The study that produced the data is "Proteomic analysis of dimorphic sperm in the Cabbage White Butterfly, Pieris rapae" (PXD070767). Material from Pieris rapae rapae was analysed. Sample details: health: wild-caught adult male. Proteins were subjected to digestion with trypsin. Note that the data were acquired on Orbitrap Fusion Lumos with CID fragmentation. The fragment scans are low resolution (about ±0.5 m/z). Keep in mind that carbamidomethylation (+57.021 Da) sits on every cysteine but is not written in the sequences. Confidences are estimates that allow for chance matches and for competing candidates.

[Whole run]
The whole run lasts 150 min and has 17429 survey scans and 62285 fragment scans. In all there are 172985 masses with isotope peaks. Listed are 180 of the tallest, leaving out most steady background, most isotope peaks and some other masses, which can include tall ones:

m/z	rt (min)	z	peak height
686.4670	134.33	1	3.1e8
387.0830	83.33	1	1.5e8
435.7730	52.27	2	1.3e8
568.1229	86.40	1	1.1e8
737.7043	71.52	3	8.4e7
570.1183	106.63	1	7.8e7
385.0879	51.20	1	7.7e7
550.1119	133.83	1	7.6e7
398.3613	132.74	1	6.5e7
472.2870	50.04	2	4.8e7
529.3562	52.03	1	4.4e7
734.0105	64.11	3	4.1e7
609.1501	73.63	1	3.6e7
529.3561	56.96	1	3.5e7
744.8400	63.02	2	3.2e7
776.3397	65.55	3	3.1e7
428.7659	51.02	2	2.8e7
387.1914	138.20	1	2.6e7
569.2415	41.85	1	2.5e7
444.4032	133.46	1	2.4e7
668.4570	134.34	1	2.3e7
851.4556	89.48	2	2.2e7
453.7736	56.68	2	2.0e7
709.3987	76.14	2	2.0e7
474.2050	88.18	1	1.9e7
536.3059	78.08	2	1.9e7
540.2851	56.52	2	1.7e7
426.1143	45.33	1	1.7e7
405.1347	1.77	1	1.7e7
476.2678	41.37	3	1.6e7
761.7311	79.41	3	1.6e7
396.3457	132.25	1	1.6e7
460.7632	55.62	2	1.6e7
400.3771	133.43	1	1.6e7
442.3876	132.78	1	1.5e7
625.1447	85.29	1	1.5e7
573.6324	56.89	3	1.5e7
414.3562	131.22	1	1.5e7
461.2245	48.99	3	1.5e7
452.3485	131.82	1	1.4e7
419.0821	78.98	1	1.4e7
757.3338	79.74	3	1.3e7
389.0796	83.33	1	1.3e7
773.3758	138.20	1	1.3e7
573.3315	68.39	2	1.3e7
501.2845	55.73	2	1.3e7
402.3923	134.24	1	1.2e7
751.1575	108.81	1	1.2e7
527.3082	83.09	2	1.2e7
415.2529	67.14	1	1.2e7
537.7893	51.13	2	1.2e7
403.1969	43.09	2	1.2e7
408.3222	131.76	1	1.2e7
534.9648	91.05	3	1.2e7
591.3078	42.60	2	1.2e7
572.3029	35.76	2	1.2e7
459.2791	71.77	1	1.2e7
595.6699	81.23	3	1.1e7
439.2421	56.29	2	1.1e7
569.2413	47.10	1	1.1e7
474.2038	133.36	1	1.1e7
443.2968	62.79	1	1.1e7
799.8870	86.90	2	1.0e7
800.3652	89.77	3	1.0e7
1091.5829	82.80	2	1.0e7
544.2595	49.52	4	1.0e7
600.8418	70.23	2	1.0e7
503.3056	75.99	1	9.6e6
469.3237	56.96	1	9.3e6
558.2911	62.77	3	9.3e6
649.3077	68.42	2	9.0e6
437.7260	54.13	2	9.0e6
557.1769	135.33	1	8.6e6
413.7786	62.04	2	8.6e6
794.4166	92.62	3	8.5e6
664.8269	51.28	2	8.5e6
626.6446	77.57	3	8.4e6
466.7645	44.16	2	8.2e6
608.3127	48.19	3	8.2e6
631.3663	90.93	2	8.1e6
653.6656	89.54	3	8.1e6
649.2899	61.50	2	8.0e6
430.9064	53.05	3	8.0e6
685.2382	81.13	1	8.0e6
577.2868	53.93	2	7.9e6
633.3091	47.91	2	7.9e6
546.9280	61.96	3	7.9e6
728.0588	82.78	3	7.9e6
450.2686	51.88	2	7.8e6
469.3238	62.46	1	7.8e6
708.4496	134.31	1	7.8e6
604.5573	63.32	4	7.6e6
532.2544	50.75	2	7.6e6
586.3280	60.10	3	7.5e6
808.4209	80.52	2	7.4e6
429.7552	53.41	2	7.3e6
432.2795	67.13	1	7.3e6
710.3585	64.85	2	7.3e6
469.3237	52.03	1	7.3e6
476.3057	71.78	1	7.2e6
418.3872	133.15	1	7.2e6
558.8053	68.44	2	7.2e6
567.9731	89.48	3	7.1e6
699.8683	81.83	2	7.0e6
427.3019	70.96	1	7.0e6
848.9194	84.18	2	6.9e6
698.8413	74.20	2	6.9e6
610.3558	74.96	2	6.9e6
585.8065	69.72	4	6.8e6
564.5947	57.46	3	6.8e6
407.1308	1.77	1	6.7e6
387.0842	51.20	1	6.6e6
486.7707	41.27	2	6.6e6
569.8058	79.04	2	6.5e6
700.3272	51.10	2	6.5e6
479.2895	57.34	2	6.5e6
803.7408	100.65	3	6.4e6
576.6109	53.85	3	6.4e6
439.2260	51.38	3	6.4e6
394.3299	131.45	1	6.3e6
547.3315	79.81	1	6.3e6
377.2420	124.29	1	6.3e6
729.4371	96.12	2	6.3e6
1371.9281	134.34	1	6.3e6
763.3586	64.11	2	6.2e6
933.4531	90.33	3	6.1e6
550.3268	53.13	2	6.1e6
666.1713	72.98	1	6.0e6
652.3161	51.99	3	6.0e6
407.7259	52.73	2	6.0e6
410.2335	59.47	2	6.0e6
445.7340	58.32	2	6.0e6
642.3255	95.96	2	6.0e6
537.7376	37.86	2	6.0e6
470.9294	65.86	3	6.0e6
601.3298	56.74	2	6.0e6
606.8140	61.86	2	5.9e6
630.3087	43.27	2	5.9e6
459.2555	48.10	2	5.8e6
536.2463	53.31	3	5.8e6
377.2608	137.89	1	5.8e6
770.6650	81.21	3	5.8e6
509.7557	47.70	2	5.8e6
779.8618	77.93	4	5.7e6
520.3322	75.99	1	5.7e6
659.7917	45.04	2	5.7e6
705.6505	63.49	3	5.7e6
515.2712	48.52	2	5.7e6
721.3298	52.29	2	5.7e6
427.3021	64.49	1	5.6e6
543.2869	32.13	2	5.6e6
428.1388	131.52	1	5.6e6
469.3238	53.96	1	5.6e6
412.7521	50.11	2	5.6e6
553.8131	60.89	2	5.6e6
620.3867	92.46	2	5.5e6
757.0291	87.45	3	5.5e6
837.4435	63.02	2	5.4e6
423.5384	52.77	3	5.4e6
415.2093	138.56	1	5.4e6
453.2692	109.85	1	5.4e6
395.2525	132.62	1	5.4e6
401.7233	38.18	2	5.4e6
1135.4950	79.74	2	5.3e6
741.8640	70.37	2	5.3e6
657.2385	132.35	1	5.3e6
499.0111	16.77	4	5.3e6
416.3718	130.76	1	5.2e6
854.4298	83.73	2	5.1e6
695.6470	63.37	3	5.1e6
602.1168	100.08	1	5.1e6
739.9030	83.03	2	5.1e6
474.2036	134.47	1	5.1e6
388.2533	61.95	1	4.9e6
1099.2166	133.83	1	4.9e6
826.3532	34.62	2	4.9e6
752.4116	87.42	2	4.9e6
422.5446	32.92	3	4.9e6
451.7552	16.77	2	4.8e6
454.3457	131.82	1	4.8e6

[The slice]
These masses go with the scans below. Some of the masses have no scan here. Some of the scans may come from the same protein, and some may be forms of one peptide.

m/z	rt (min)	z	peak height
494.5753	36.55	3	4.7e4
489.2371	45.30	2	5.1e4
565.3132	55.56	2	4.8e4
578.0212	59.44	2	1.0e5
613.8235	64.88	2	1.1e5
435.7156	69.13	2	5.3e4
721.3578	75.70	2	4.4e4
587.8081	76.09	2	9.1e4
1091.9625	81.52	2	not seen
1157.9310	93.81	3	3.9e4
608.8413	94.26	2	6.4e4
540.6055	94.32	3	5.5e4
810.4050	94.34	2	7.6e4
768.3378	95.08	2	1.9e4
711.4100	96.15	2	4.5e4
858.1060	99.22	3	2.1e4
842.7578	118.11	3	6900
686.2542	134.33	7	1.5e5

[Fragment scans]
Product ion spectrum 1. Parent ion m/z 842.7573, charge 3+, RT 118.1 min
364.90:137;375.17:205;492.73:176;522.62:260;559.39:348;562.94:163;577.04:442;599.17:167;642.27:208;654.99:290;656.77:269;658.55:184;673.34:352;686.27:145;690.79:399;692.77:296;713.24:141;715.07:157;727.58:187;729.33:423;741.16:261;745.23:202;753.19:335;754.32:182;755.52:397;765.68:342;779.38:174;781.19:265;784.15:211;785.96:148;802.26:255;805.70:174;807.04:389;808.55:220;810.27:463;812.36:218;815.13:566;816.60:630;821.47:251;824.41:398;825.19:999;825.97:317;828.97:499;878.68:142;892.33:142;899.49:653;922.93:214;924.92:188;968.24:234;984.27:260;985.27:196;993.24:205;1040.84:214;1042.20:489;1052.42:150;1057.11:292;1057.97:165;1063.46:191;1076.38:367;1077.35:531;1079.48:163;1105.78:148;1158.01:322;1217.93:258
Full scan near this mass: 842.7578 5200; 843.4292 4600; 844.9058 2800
Fragment matches:
- y3, 375.17
- y5, 559.39
- y14++, 656.77
- b5, 686.27
- y7 or b13++, 729.33
- b6-NH3, 784.15
- y9, 899.49
- b19++, 984.27
- b20++, 1040.84
- b21++, 1076.38
Top hit: YCTFNDDIQGTAAVAVAGLLASLR
How sure: 45%
From: Malic enzyme (PIBRA_LOCUS1128, A0A9P0X0Q3, Pieris brassicae), if the peptide is right

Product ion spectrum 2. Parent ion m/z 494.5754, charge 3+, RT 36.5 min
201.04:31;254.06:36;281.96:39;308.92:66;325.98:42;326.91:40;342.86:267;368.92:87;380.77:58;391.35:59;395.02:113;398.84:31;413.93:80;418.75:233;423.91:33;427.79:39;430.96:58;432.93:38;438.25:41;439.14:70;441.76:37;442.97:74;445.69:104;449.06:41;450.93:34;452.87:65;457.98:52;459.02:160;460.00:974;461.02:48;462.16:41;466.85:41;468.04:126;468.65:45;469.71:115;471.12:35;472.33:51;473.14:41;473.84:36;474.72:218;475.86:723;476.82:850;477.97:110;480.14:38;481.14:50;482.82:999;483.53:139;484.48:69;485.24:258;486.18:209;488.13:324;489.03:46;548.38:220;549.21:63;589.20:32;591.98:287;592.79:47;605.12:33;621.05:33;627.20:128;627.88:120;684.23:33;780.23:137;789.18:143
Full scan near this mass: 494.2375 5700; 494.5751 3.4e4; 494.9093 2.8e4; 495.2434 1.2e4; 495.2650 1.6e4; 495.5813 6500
Fragment matches:
- y6++ or b6++, 342.86
- y10+++, 395.02
- y11+++, 418.75
- y4, 488.13
- y4 isotope, 489.03
- y9++, 548.38
- y10++, 591.98
- y11++, 627.20
- b7-H2O, 780.23
Top hit: EVASCHNPVNNIK
How sure: 98%
From: Uncharacterized protein (PIBRA_LOCUS10860, A0A9P0TPG7, Pieris brassicae)

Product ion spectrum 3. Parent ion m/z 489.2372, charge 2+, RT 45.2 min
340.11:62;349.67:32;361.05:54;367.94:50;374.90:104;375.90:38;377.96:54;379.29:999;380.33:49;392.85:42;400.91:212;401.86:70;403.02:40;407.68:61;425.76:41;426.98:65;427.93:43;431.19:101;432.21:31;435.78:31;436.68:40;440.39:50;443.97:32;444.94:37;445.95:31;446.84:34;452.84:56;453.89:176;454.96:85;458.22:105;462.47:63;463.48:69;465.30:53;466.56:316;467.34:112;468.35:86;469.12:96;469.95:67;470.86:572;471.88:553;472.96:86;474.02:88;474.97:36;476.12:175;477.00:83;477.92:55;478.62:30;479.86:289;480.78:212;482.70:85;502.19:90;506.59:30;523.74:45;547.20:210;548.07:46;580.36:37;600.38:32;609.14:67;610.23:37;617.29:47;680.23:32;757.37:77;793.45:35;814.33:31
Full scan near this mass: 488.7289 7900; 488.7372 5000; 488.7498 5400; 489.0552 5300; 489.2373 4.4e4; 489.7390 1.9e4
Fragment matches:
- y3, 361.05
- y7++, 379.29
- b4, 431.19
- b4 isotope, 432.21
- y4, 476.12
- b5, 502.19
- y5, 547.20
- y5 isotope, 548.07
- b6, 617.29
- y7, 757.37
- y8, 814.33
Top hit: YGPLADADR
How sure: 98%
From: NADH dehydrogenase [ubiquinone] flavoprotein 1, mitochondrial (PIBRA_LOCUS298, A0A9P0SGY1, Pieris brassicae)

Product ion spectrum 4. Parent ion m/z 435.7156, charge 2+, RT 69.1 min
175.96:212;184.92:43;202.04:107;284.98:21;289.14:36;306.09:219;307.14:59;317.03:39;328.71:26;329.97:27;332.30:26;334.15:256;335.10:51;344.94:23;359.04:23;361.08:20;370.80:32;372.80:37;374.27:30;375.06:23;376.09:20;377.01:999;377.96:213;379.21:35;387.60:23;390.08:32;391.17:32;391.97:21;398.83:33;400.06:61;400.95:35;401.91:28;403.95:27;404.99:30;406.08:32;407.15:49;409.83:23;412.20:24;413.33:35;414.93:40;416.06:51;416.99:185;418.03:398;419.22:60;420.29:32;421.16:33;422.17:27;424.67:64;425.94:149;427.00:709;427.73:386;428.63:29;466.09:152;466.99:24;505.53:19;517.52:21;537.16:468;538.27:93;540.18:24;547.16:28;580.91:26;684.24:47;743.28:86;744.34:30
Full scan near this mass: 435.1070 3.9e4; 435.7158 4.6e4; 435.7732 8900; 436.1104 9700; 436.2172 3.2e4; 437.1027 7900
Fragment matches:
- a2, 306.09
- b2, 334.15
- y3-H2O, 361.08
- a3, 377.01
- b3, 404.99
- precursor-H2O++, 427.00
- y4, 466.09
- y4 isotope, 466.99
- y5, 537.16
- y5 isotope, 538.27
- y6, 684.24
Top hit: WFASFGR
How sure: 85%
From: NADH dehydrogenase [ubiquinone] flavoprotein 1, mitochondrial (PIBRA_LOCUS298, A0A9P0SGY1, Pieris brassicae)

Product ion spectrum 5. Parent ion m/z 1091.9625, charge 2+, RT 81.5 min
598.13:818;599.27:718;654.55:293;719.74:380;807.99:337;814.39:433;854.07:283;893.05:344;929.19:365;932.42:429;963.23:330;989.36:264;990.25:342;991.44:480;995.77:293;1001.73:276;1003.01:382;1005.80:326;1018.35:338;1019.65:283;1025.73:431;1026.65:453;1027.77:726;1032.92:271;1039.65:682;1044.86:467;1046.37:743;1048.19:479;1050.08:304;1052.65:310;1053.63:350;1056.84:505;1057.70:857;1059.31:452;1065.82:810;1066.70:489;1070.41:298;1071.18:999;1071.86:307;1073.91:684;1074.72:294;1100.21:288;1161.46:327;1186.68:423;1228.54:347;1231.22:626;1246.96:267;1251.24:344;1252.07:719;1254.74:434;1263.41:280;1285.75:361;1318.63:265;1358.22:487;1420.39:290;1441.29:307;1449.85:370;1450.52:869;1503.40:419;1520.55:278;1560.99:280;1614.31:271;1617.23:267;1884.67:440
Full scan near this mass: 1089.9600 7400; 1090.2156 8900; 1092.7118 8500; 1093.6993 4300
Fragment matches: no assignments
Top hit: unknown

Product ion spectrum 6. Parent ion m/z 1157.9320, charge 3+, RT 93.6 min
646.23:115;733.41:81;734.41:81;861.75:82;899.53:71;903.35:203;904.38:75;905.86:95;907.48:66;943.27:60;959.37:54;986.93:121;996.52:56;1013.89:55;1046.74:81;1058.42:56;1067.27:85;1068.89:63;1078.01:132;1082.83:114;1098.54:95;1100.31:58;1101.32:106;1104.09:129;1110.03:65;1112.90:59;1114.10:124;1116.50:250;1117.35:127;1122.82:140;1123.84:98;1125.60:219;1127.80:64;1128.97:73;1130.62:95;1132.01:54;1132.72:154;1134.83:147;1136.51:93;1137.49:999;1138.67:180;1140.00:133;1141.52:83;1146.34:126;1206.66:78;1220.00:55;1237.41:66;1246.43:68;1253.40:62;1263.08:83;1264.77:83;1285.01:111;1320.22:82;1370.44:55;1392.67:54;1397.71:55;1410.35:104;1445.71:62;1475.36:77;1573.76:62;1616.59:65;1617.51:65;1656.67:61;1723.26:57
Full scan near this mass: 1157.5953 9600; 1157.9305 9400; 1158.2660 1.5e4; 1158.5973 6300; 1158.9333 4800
Fragment matches:
- y5, 646.23
- y6 or b7-H2O, 733.41
- y8, 903.35
- y8 isotope, 904.38
- y18++, 986.93
- b21-H2O++, 1104.09
- b21++, 1112.90
- y11, 1246.43
- y23++, 1253.40
- b24++, 1285.01
- b25++, 1320.22
- y14, 1573.76
Top hit: LKPPFPADVGLFGCPTTVNNVETIAVSPTICR isolated at M+1
How sure: 90%
From: NADH dehydrogenase [ubiquinone] flavoprotein 1, mitochondrial (PIBRA_LOCUS298, A0A9P0SGY1, Pieris brassicae)

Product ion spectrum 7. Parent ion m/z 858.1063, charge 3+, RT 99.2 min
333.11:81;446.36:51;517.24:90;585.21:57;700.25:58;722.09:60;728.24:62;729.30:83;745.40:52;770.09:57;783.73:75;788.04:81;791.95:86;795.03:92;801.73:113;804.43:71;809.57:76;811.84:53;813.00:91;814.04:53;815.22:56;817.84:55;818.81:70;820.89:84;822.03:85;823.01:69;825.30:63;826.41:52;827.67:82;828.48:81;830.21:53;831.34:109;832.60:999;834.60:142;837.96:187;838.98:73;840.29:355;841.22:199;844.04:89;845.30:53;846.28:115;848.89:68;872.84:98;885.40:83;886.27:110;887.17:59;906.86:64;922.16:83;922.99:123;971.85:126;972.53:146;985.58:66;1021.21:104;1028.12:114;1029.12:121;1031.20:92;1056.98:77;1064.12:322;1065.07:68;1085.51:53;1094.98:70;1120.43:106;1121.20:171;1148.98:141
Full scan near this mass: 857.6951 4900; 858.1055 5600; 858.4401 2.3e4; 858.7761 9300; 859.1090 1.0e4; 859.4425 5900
Fragment matches:
- y3, 333.11
- y4, 446.36
- y5, 517.24
- b6, 585.21
- b7, 700.25
- y7, 729.30
- y17++, 844.04
- b18++, 872.84
- y9, 885.40
- b9, 886.27
- b9 isotope, 887.17
- b20++, 971.85
- y21-H2O++, 1021.21
- b22++, 1064.12
- b23++, 1120.43
- b24++, 1148.98
Top hit: GDVLEADSVTNAIEGTDGVVIALGTR
How sure: 90%
From: NAD(P)-binding domain-containing protein (PIBRA_LOCUS13758, A0A9P0TTJ3, Pieris brassicae)

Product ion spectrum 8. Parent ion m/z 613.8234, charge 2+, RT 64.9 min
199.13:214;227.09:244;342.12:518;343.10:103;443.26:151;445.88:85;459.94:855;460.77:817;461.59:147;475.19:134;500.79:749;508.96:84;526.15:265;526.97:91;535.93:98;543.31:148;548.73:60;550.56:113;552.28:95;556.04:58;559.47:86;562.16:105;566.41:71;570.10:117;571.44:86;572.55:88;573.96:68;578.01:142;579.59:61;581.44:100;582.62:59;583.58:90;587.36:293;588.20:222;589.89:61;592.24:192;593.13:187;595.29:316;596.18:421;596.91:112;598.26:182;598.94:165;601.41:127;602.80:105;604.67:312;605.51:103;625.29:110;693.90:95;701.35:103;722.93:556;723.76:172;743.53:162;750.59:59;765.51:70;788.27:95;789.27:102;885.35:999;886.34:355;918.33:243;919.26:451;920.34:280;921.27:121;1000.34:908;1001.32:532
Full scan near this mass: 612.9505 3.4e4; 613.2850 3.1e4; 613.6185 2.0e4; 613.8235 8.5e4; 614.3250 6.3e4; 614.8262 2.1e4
Fragment matches:
- a2, 199.13
- b2, 227.09
- b3, 342.12
- y7++, 443.26
- y8++, 500.79
- y4, 526.15
- y4 isotope, 526.97
- precursor-H2O++, 604.67
- y5, 625.29
- b6, 701.35
- y6, 788.27
- y7, 885.35
- y7 isotope, 886.34
- y8, 1000.34
- y8 isotope, 1001.32
Top hit: LLDPYVSTYR
How sure: 98%
From: Uncharacterized protein (PIBRA_LOCUS10860, A0A9P0TPG7, Pieris brassicae)

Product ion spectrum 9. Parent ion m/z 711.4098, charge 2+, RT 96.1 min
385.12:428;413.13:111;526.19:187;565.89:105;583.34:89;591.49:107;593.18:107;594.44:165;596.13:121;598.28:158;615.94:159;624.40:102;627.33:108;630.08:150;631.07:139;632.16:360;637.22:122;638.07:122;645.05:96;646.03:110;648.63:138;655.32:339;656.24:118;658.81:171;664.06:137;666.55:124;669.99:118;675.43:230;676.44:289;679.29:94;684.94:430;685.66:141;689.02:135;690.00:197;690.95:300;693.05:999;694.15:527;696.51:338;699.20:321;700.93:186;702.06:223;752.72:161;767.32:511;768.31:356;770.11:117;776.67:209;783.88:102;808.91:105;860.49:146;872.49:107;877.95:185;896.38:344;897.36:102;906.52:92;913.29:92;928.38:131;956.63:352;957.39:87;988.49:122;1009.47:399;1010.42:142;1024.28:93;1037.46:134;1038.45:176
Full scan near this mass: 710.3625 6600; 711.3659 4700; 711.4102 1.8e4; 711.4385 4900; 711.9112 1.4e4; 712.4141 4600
Fragment matches:
- y3, 385.12
- b4, 413.13
- b5, 526.19
- b6-H2O, 637.22
- b6, 655.32
- b6 isotope, 656.24
- y6, 767.32
- y7, 896.38
- y7 isotope, 897.36
- y8, 1009.47
- y8 isotope, 1010.42
- b9, 1037.46
Top hit: IADILEPWVPIR
How sure: 90%
From: NADH dehydrogenase [ubiquinone] 1 subunit C2 (PMACD_LOCUS6880, A0A821S0N9, Pieris macdunnoughi)

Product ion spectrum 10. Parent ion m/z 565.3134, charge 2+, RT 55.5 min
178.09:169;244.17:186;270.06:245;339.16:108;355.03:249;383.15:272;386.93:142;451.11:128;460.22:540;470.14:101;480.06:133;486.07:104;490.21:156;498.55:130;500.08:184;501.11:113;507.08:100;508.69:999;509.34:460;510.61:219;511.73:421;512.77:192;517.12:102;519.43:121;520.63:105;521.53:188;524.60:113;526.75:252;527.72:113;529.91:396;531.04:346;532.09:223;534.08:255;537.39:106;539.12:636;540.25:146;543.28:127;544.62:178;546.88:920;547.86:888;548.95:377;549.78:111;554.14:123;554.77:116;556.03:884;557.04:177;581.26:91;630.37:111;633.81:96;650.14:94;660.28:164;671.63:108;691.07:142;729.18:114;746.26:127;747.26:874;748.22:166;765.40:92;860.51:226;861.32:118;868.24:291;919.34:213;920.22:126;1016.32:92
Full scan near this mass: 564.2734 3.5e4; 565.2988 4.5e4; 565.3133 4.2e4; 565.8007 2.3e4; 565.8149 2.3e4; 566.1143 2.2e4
Fragment matches:
- b3, 270.06
- b4, 383.15
- y4, 460.22
- b5, 470.14
- y10++, 508.69
- precursor-H2O++, 556.03
- b6-H2O, 581.26
- y6, 660.28
- y7, 747.26
- y7 isotope, 748.22
- y10, 1016.32
Top hit: LGVISEAGVER
How sure: 99%
From: proteasome endopeptidase complex (PIBRA_LOCUS1922, A0A9P0X4Y2, Pieris brassicae)

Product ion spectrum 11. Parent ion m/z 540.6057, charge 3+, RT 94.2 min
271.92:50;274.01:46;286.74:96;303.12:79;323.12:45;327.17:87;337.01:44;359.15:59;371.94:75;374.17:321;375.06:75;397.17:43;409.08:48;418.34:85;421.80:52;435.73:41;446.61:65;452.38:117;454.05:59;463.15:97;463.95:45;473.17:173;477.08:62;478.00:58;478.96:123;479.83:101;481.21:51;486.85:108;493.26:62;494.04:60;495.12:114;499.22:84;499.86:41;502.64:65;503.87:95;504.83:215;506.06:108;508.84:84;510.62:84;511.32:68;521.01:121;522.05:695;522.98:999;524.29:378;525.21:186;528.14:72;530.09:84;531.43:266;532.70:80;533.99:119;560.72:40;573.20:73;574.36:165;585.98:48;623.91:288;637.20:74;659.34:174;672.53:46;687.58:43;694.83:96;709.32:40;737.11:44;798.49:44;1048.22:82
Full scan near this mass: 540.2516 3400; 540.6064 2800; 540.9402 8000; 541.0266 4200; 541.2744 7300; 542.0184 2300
Fragment matches:
- y6++, 286.74
- y3, 303.12
- y4, 374.17
- y4 isotope, 375.06
- y5, 473.17
- b9++, 524.29
- b10++, 574.36
- b11++, 623.91
- b12++, 659.34
- b13++, 694.83
Top hit: APDPEYIFDVVAAGR
How sure: 90%
From: Uncharacterized protein (PIBRA_LOCUS10860, A0A9P0TPG7, Pieris brassicae)

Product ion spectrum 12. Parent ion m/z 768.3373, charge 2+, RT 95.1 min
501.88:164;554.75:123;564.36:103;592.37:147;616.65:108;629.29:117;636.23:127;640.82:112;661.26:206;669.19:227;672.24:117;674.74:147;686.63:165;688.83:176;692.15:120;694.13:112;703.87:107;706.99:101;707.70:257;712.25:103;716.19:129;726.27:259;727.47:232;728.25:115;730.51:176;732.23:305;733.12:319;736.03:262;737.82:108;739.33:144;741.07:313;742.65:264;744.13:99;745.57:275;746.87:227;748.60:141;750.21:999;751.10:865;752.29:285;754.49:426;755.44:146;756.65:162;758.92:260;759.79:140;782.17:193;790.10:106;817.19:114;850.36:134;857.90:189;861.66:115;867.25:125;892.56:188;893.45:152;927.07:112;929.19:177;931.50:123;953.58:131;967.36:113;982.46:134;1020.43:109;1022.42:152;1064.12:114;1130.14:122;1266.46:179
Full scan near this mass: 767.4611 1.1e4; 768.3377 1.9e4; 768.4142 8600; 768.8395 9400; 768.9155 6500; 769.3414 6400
Fragment matches:
- y5, 669.19
- y6, 782.17
- b8, 867.25
- y7, 929.19
- b9, 982.46
Top hit: GAAYDEFIDEFMK
How sure: 90%
From: Malic enzyme (PIBRA_LOCUS1128, A0A9P0X0Q3, Pieris brassicae)

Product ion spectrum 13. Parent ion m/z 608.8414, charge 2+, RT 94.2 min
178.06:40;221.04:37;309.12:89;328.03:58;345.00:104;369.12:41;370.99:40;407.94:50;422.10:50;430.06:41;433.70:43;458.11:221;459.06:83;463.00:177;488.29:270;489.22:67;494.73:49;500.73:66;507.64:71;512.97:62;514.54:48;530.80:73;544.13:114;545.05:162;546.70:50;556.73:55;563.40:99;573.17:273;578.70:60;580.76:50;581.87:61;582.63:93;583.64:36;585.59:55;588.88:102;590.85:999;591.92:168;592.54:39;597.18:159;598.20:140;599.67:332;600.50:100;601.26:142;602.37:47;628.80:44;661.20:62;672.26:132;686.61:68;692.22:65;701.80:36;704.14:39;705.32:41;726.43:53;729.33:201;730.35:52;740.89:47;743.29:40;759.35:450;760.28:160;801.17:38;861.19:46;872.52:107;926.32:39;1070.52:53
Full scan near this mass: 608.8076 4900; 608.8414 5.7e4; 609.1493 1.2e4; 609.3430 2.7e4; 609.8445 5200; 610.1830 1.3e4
Fragment matches:
- b3-NH3, 328.03
- b3, 345.00
- a4, 430.06
- b4, 458.11
- b4 isotope, 459.06
- y4, 488.29
- y4 isotope, 489.22
- y9++, 500.73
- y10++, 544.13
- b5, 545.05
- precursor-H2O++, 599.67
- y5, 601.26
- y5 isotope, 602.37
- y6, 672.26
- b7, 729.33
- b7 isotope, 730.35
- y7, 759.35
- y7 isotope, 760.28
- y8, 872.52
Top hit: (+42.01)-SSQLSAIDLLK
How sure: 99%
From: NADH dehydrogenase [ubiquinone] 1 subunit C2 (PMACD_LOCUS6880, A0A821S0N9, Pieris macdunnoughi)

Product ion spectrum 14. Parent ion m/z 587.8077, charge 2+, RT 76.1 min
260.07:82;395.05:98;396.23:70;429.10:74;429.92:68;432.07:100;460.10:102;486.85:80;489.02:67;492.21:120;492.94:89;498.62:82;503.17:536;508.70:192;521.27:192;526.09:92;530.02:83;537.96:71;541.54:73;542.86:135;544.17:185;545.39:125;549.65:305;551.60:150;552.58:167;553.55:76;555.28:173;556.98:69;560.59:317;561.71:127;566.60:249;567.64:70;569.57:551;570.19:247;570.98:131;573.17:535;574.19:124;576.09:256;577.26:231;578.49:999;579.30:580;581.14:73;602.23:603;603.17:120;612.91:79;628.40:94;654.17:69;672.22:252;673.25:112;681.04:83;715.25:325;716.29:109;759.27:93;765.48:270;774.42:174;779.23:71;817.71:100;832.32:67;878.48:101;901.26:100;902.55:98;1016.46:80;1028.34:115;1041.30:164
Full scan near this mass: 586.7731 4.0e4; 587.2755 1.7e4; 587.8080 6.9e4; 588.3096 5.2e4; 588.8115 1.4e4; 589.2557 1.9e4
Fragment matches:
- y2, 260.07
- a4, 432.07
- b4, 460.10
- y4, 503.17
- y8++, 508.70
- b5, 573.17
- b5 isotope, 574.19
- precursor-H2O++, 578.49
- y5, 602.23
- y5 isotope, 603.17
- b6-H2O, 654.17
- b6, 672.22
- b6 isotope, 673.25
- y6, 715.25
- y6 isotope, 716.29
- y8, 1016.46
- b9, 1028.34
Top hit: GTDWIVNELK
How sure: 95%
From: NADH dehydrogenase [ubiquinone] flavoprotein 1, mitochondrial (PIBRA_LOCUS298, A0A9P0SGY1, Pieris brassicae)

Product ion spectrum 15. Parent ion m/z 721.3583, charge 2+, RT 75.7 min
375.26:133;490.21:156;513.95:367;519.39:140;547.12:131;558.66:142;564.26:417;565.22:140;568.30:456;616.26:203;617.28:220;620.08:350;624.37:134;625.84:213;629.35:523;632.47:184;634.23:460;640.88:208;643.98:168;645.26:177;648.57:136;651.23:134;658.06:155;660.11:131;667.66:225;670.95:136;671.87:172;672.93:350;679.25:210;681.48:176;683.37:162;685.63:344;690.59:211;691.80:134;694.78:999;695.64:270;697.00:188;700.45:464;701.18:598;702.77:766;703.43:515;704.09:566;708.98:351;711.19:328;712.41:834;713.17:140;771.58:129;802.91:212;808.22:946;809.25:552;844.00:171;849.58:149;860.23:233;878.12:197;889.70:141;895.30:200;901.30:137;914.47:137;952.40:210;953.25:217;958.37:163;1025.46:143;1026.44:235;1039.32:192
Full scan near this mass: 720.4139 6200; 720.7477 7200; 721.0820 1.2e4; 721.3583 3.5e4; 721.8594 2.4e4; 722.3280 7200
Fragment matches:
- b5, 490.21
- b6 or y4-NH3, 547.12
- y4, 564.26
- y4 isotope, 565.22
- b7-H2O, 616.26
- y11++, 629.35
- b7, 634.23
- y12++, 685.63
- y5, 711.19
- precursor-H2O++, 712.41
- y6, 808.22
- y6 isotope, 809.25
- y7, 895.30
- y8, 952.40
- y9, 1039.32
Top hit: AIFASGSPFPEYR
How sure: 99%
From: Malic enzyme (PIBRA_LOCUS1128, A0A9P0X0Q3, Pieris brassicae)

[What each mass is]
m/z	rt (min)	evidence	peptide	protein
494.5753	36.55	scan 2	EVASCHNPVNNIK	Uncharacterized protein (A0A9P0TPG7)
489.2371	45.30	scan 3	YGPLADADR	NADH dehydrogenase [ubiquinone] flavoprotein 1, mitochondrial (A0A9P0SGY1)
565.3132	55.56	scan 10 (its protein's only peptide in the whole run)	LGVISEAGVER	proteasome endopeptidase complex (A0A9P0X4Y2) (rests on one peptide)
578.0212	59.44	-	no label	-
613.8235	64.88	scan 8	LLDPYVSTYR	Uncharacterized protein (A0A9P0TPG7)
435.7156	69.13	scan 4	WFASFGR	NADH dehydrogenase [ubiquinone] flavoprotein 1, mitochondrial (A0A9P0SGY1)
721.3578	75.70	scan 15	AIFASGSPFPEYR	Malic enzyme (A0A9P0X0Q3)
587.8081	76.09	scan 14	GTDWIVNELK	NADH dehydrogenase [ubiquinone] flavoprotein 1, mitochondrial (A0A9P0SGY1)
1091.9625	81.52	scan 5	no label	-
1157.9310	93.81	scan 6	LKPPFPADVGLFGCPTTVNNVETIAVSPTICR isolated at M+1	NADH dehydrogenase [ubiquinone] flavoprotein 1, mitochondrial (A0A9P0SGY1)
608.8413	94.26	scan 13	(+42.01)-SSQLSAIDLLK	NADH dehydrogenase [ubiquinone] 1 subunit C2 (A0A821S0N9)
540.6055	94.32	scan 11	APDPEYIFDVVAAGR	Uncharacterized protein (A0A9P0TPG7)
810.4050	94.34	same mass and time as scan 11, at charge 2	APDPEYIFDVVAAGR	Uncharacterized protein (A0A9P0TPG7)
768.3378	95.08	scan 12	GAAYDEFIDEFMK	Malic enzyme (A0A9P0X0Q3)
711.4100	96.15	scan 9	IADILEPWVPIR	NADH dehydrogenase [ubiquinone] 1 subunit C2 (A0A821S0N9)
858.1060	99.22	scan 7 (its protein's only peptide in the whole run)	GDVLEADSVTNAIEGTDGVVIALGTR	NAD(P)-binding domain-containing protein (A0A9P0TTJ3) (rests on one peptide)
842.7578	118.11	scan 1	YCTFNDDIQGTAAVAVAGLLASLR (only a guess)	Malic enzyme (A0A9P0X0Q3), if the peptide is right
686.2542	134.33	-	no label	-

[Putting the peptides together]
- Scans 2, 8 and 11: 3 peptides of Uncharacterized protein (PIBRA_LOCUS10860, A0A9P0TPG7, Pieris brassicae). These scans cover residues 153-167, 183-192 and 257-269 of its 359 residues.
- Scans 3, 4, 6 and 14: 4 peptides of NADH dehydrogenase [ubiquinone] flavoprotein 1, mitochondrial (PIBRA_LOCUS298, A0A9P0SGY1, Pieris brassicae). These scans cover residues 43-51, 83-92, 236-267 and 272-278 of its 477 residues.
- Scans 9 and 13: 2 peptides of NADH dehydrogenase [ubiquinone] 1 subunit C2 (PMACD_LOCUS6880, A0A821S0N9, Pieris macdunnoughi). These scans cover residues 2-12 and 106-117 of its 117 residues.
- Scans 12 and 15: 2 peptides of Malic enzyme (PIBRA_LOCUS1128, A0A9P0X0Q3, Pieris brassicae). These scans cover residues 278-290 and 490-502 of its 631 residues. Scan 1 may belong here too.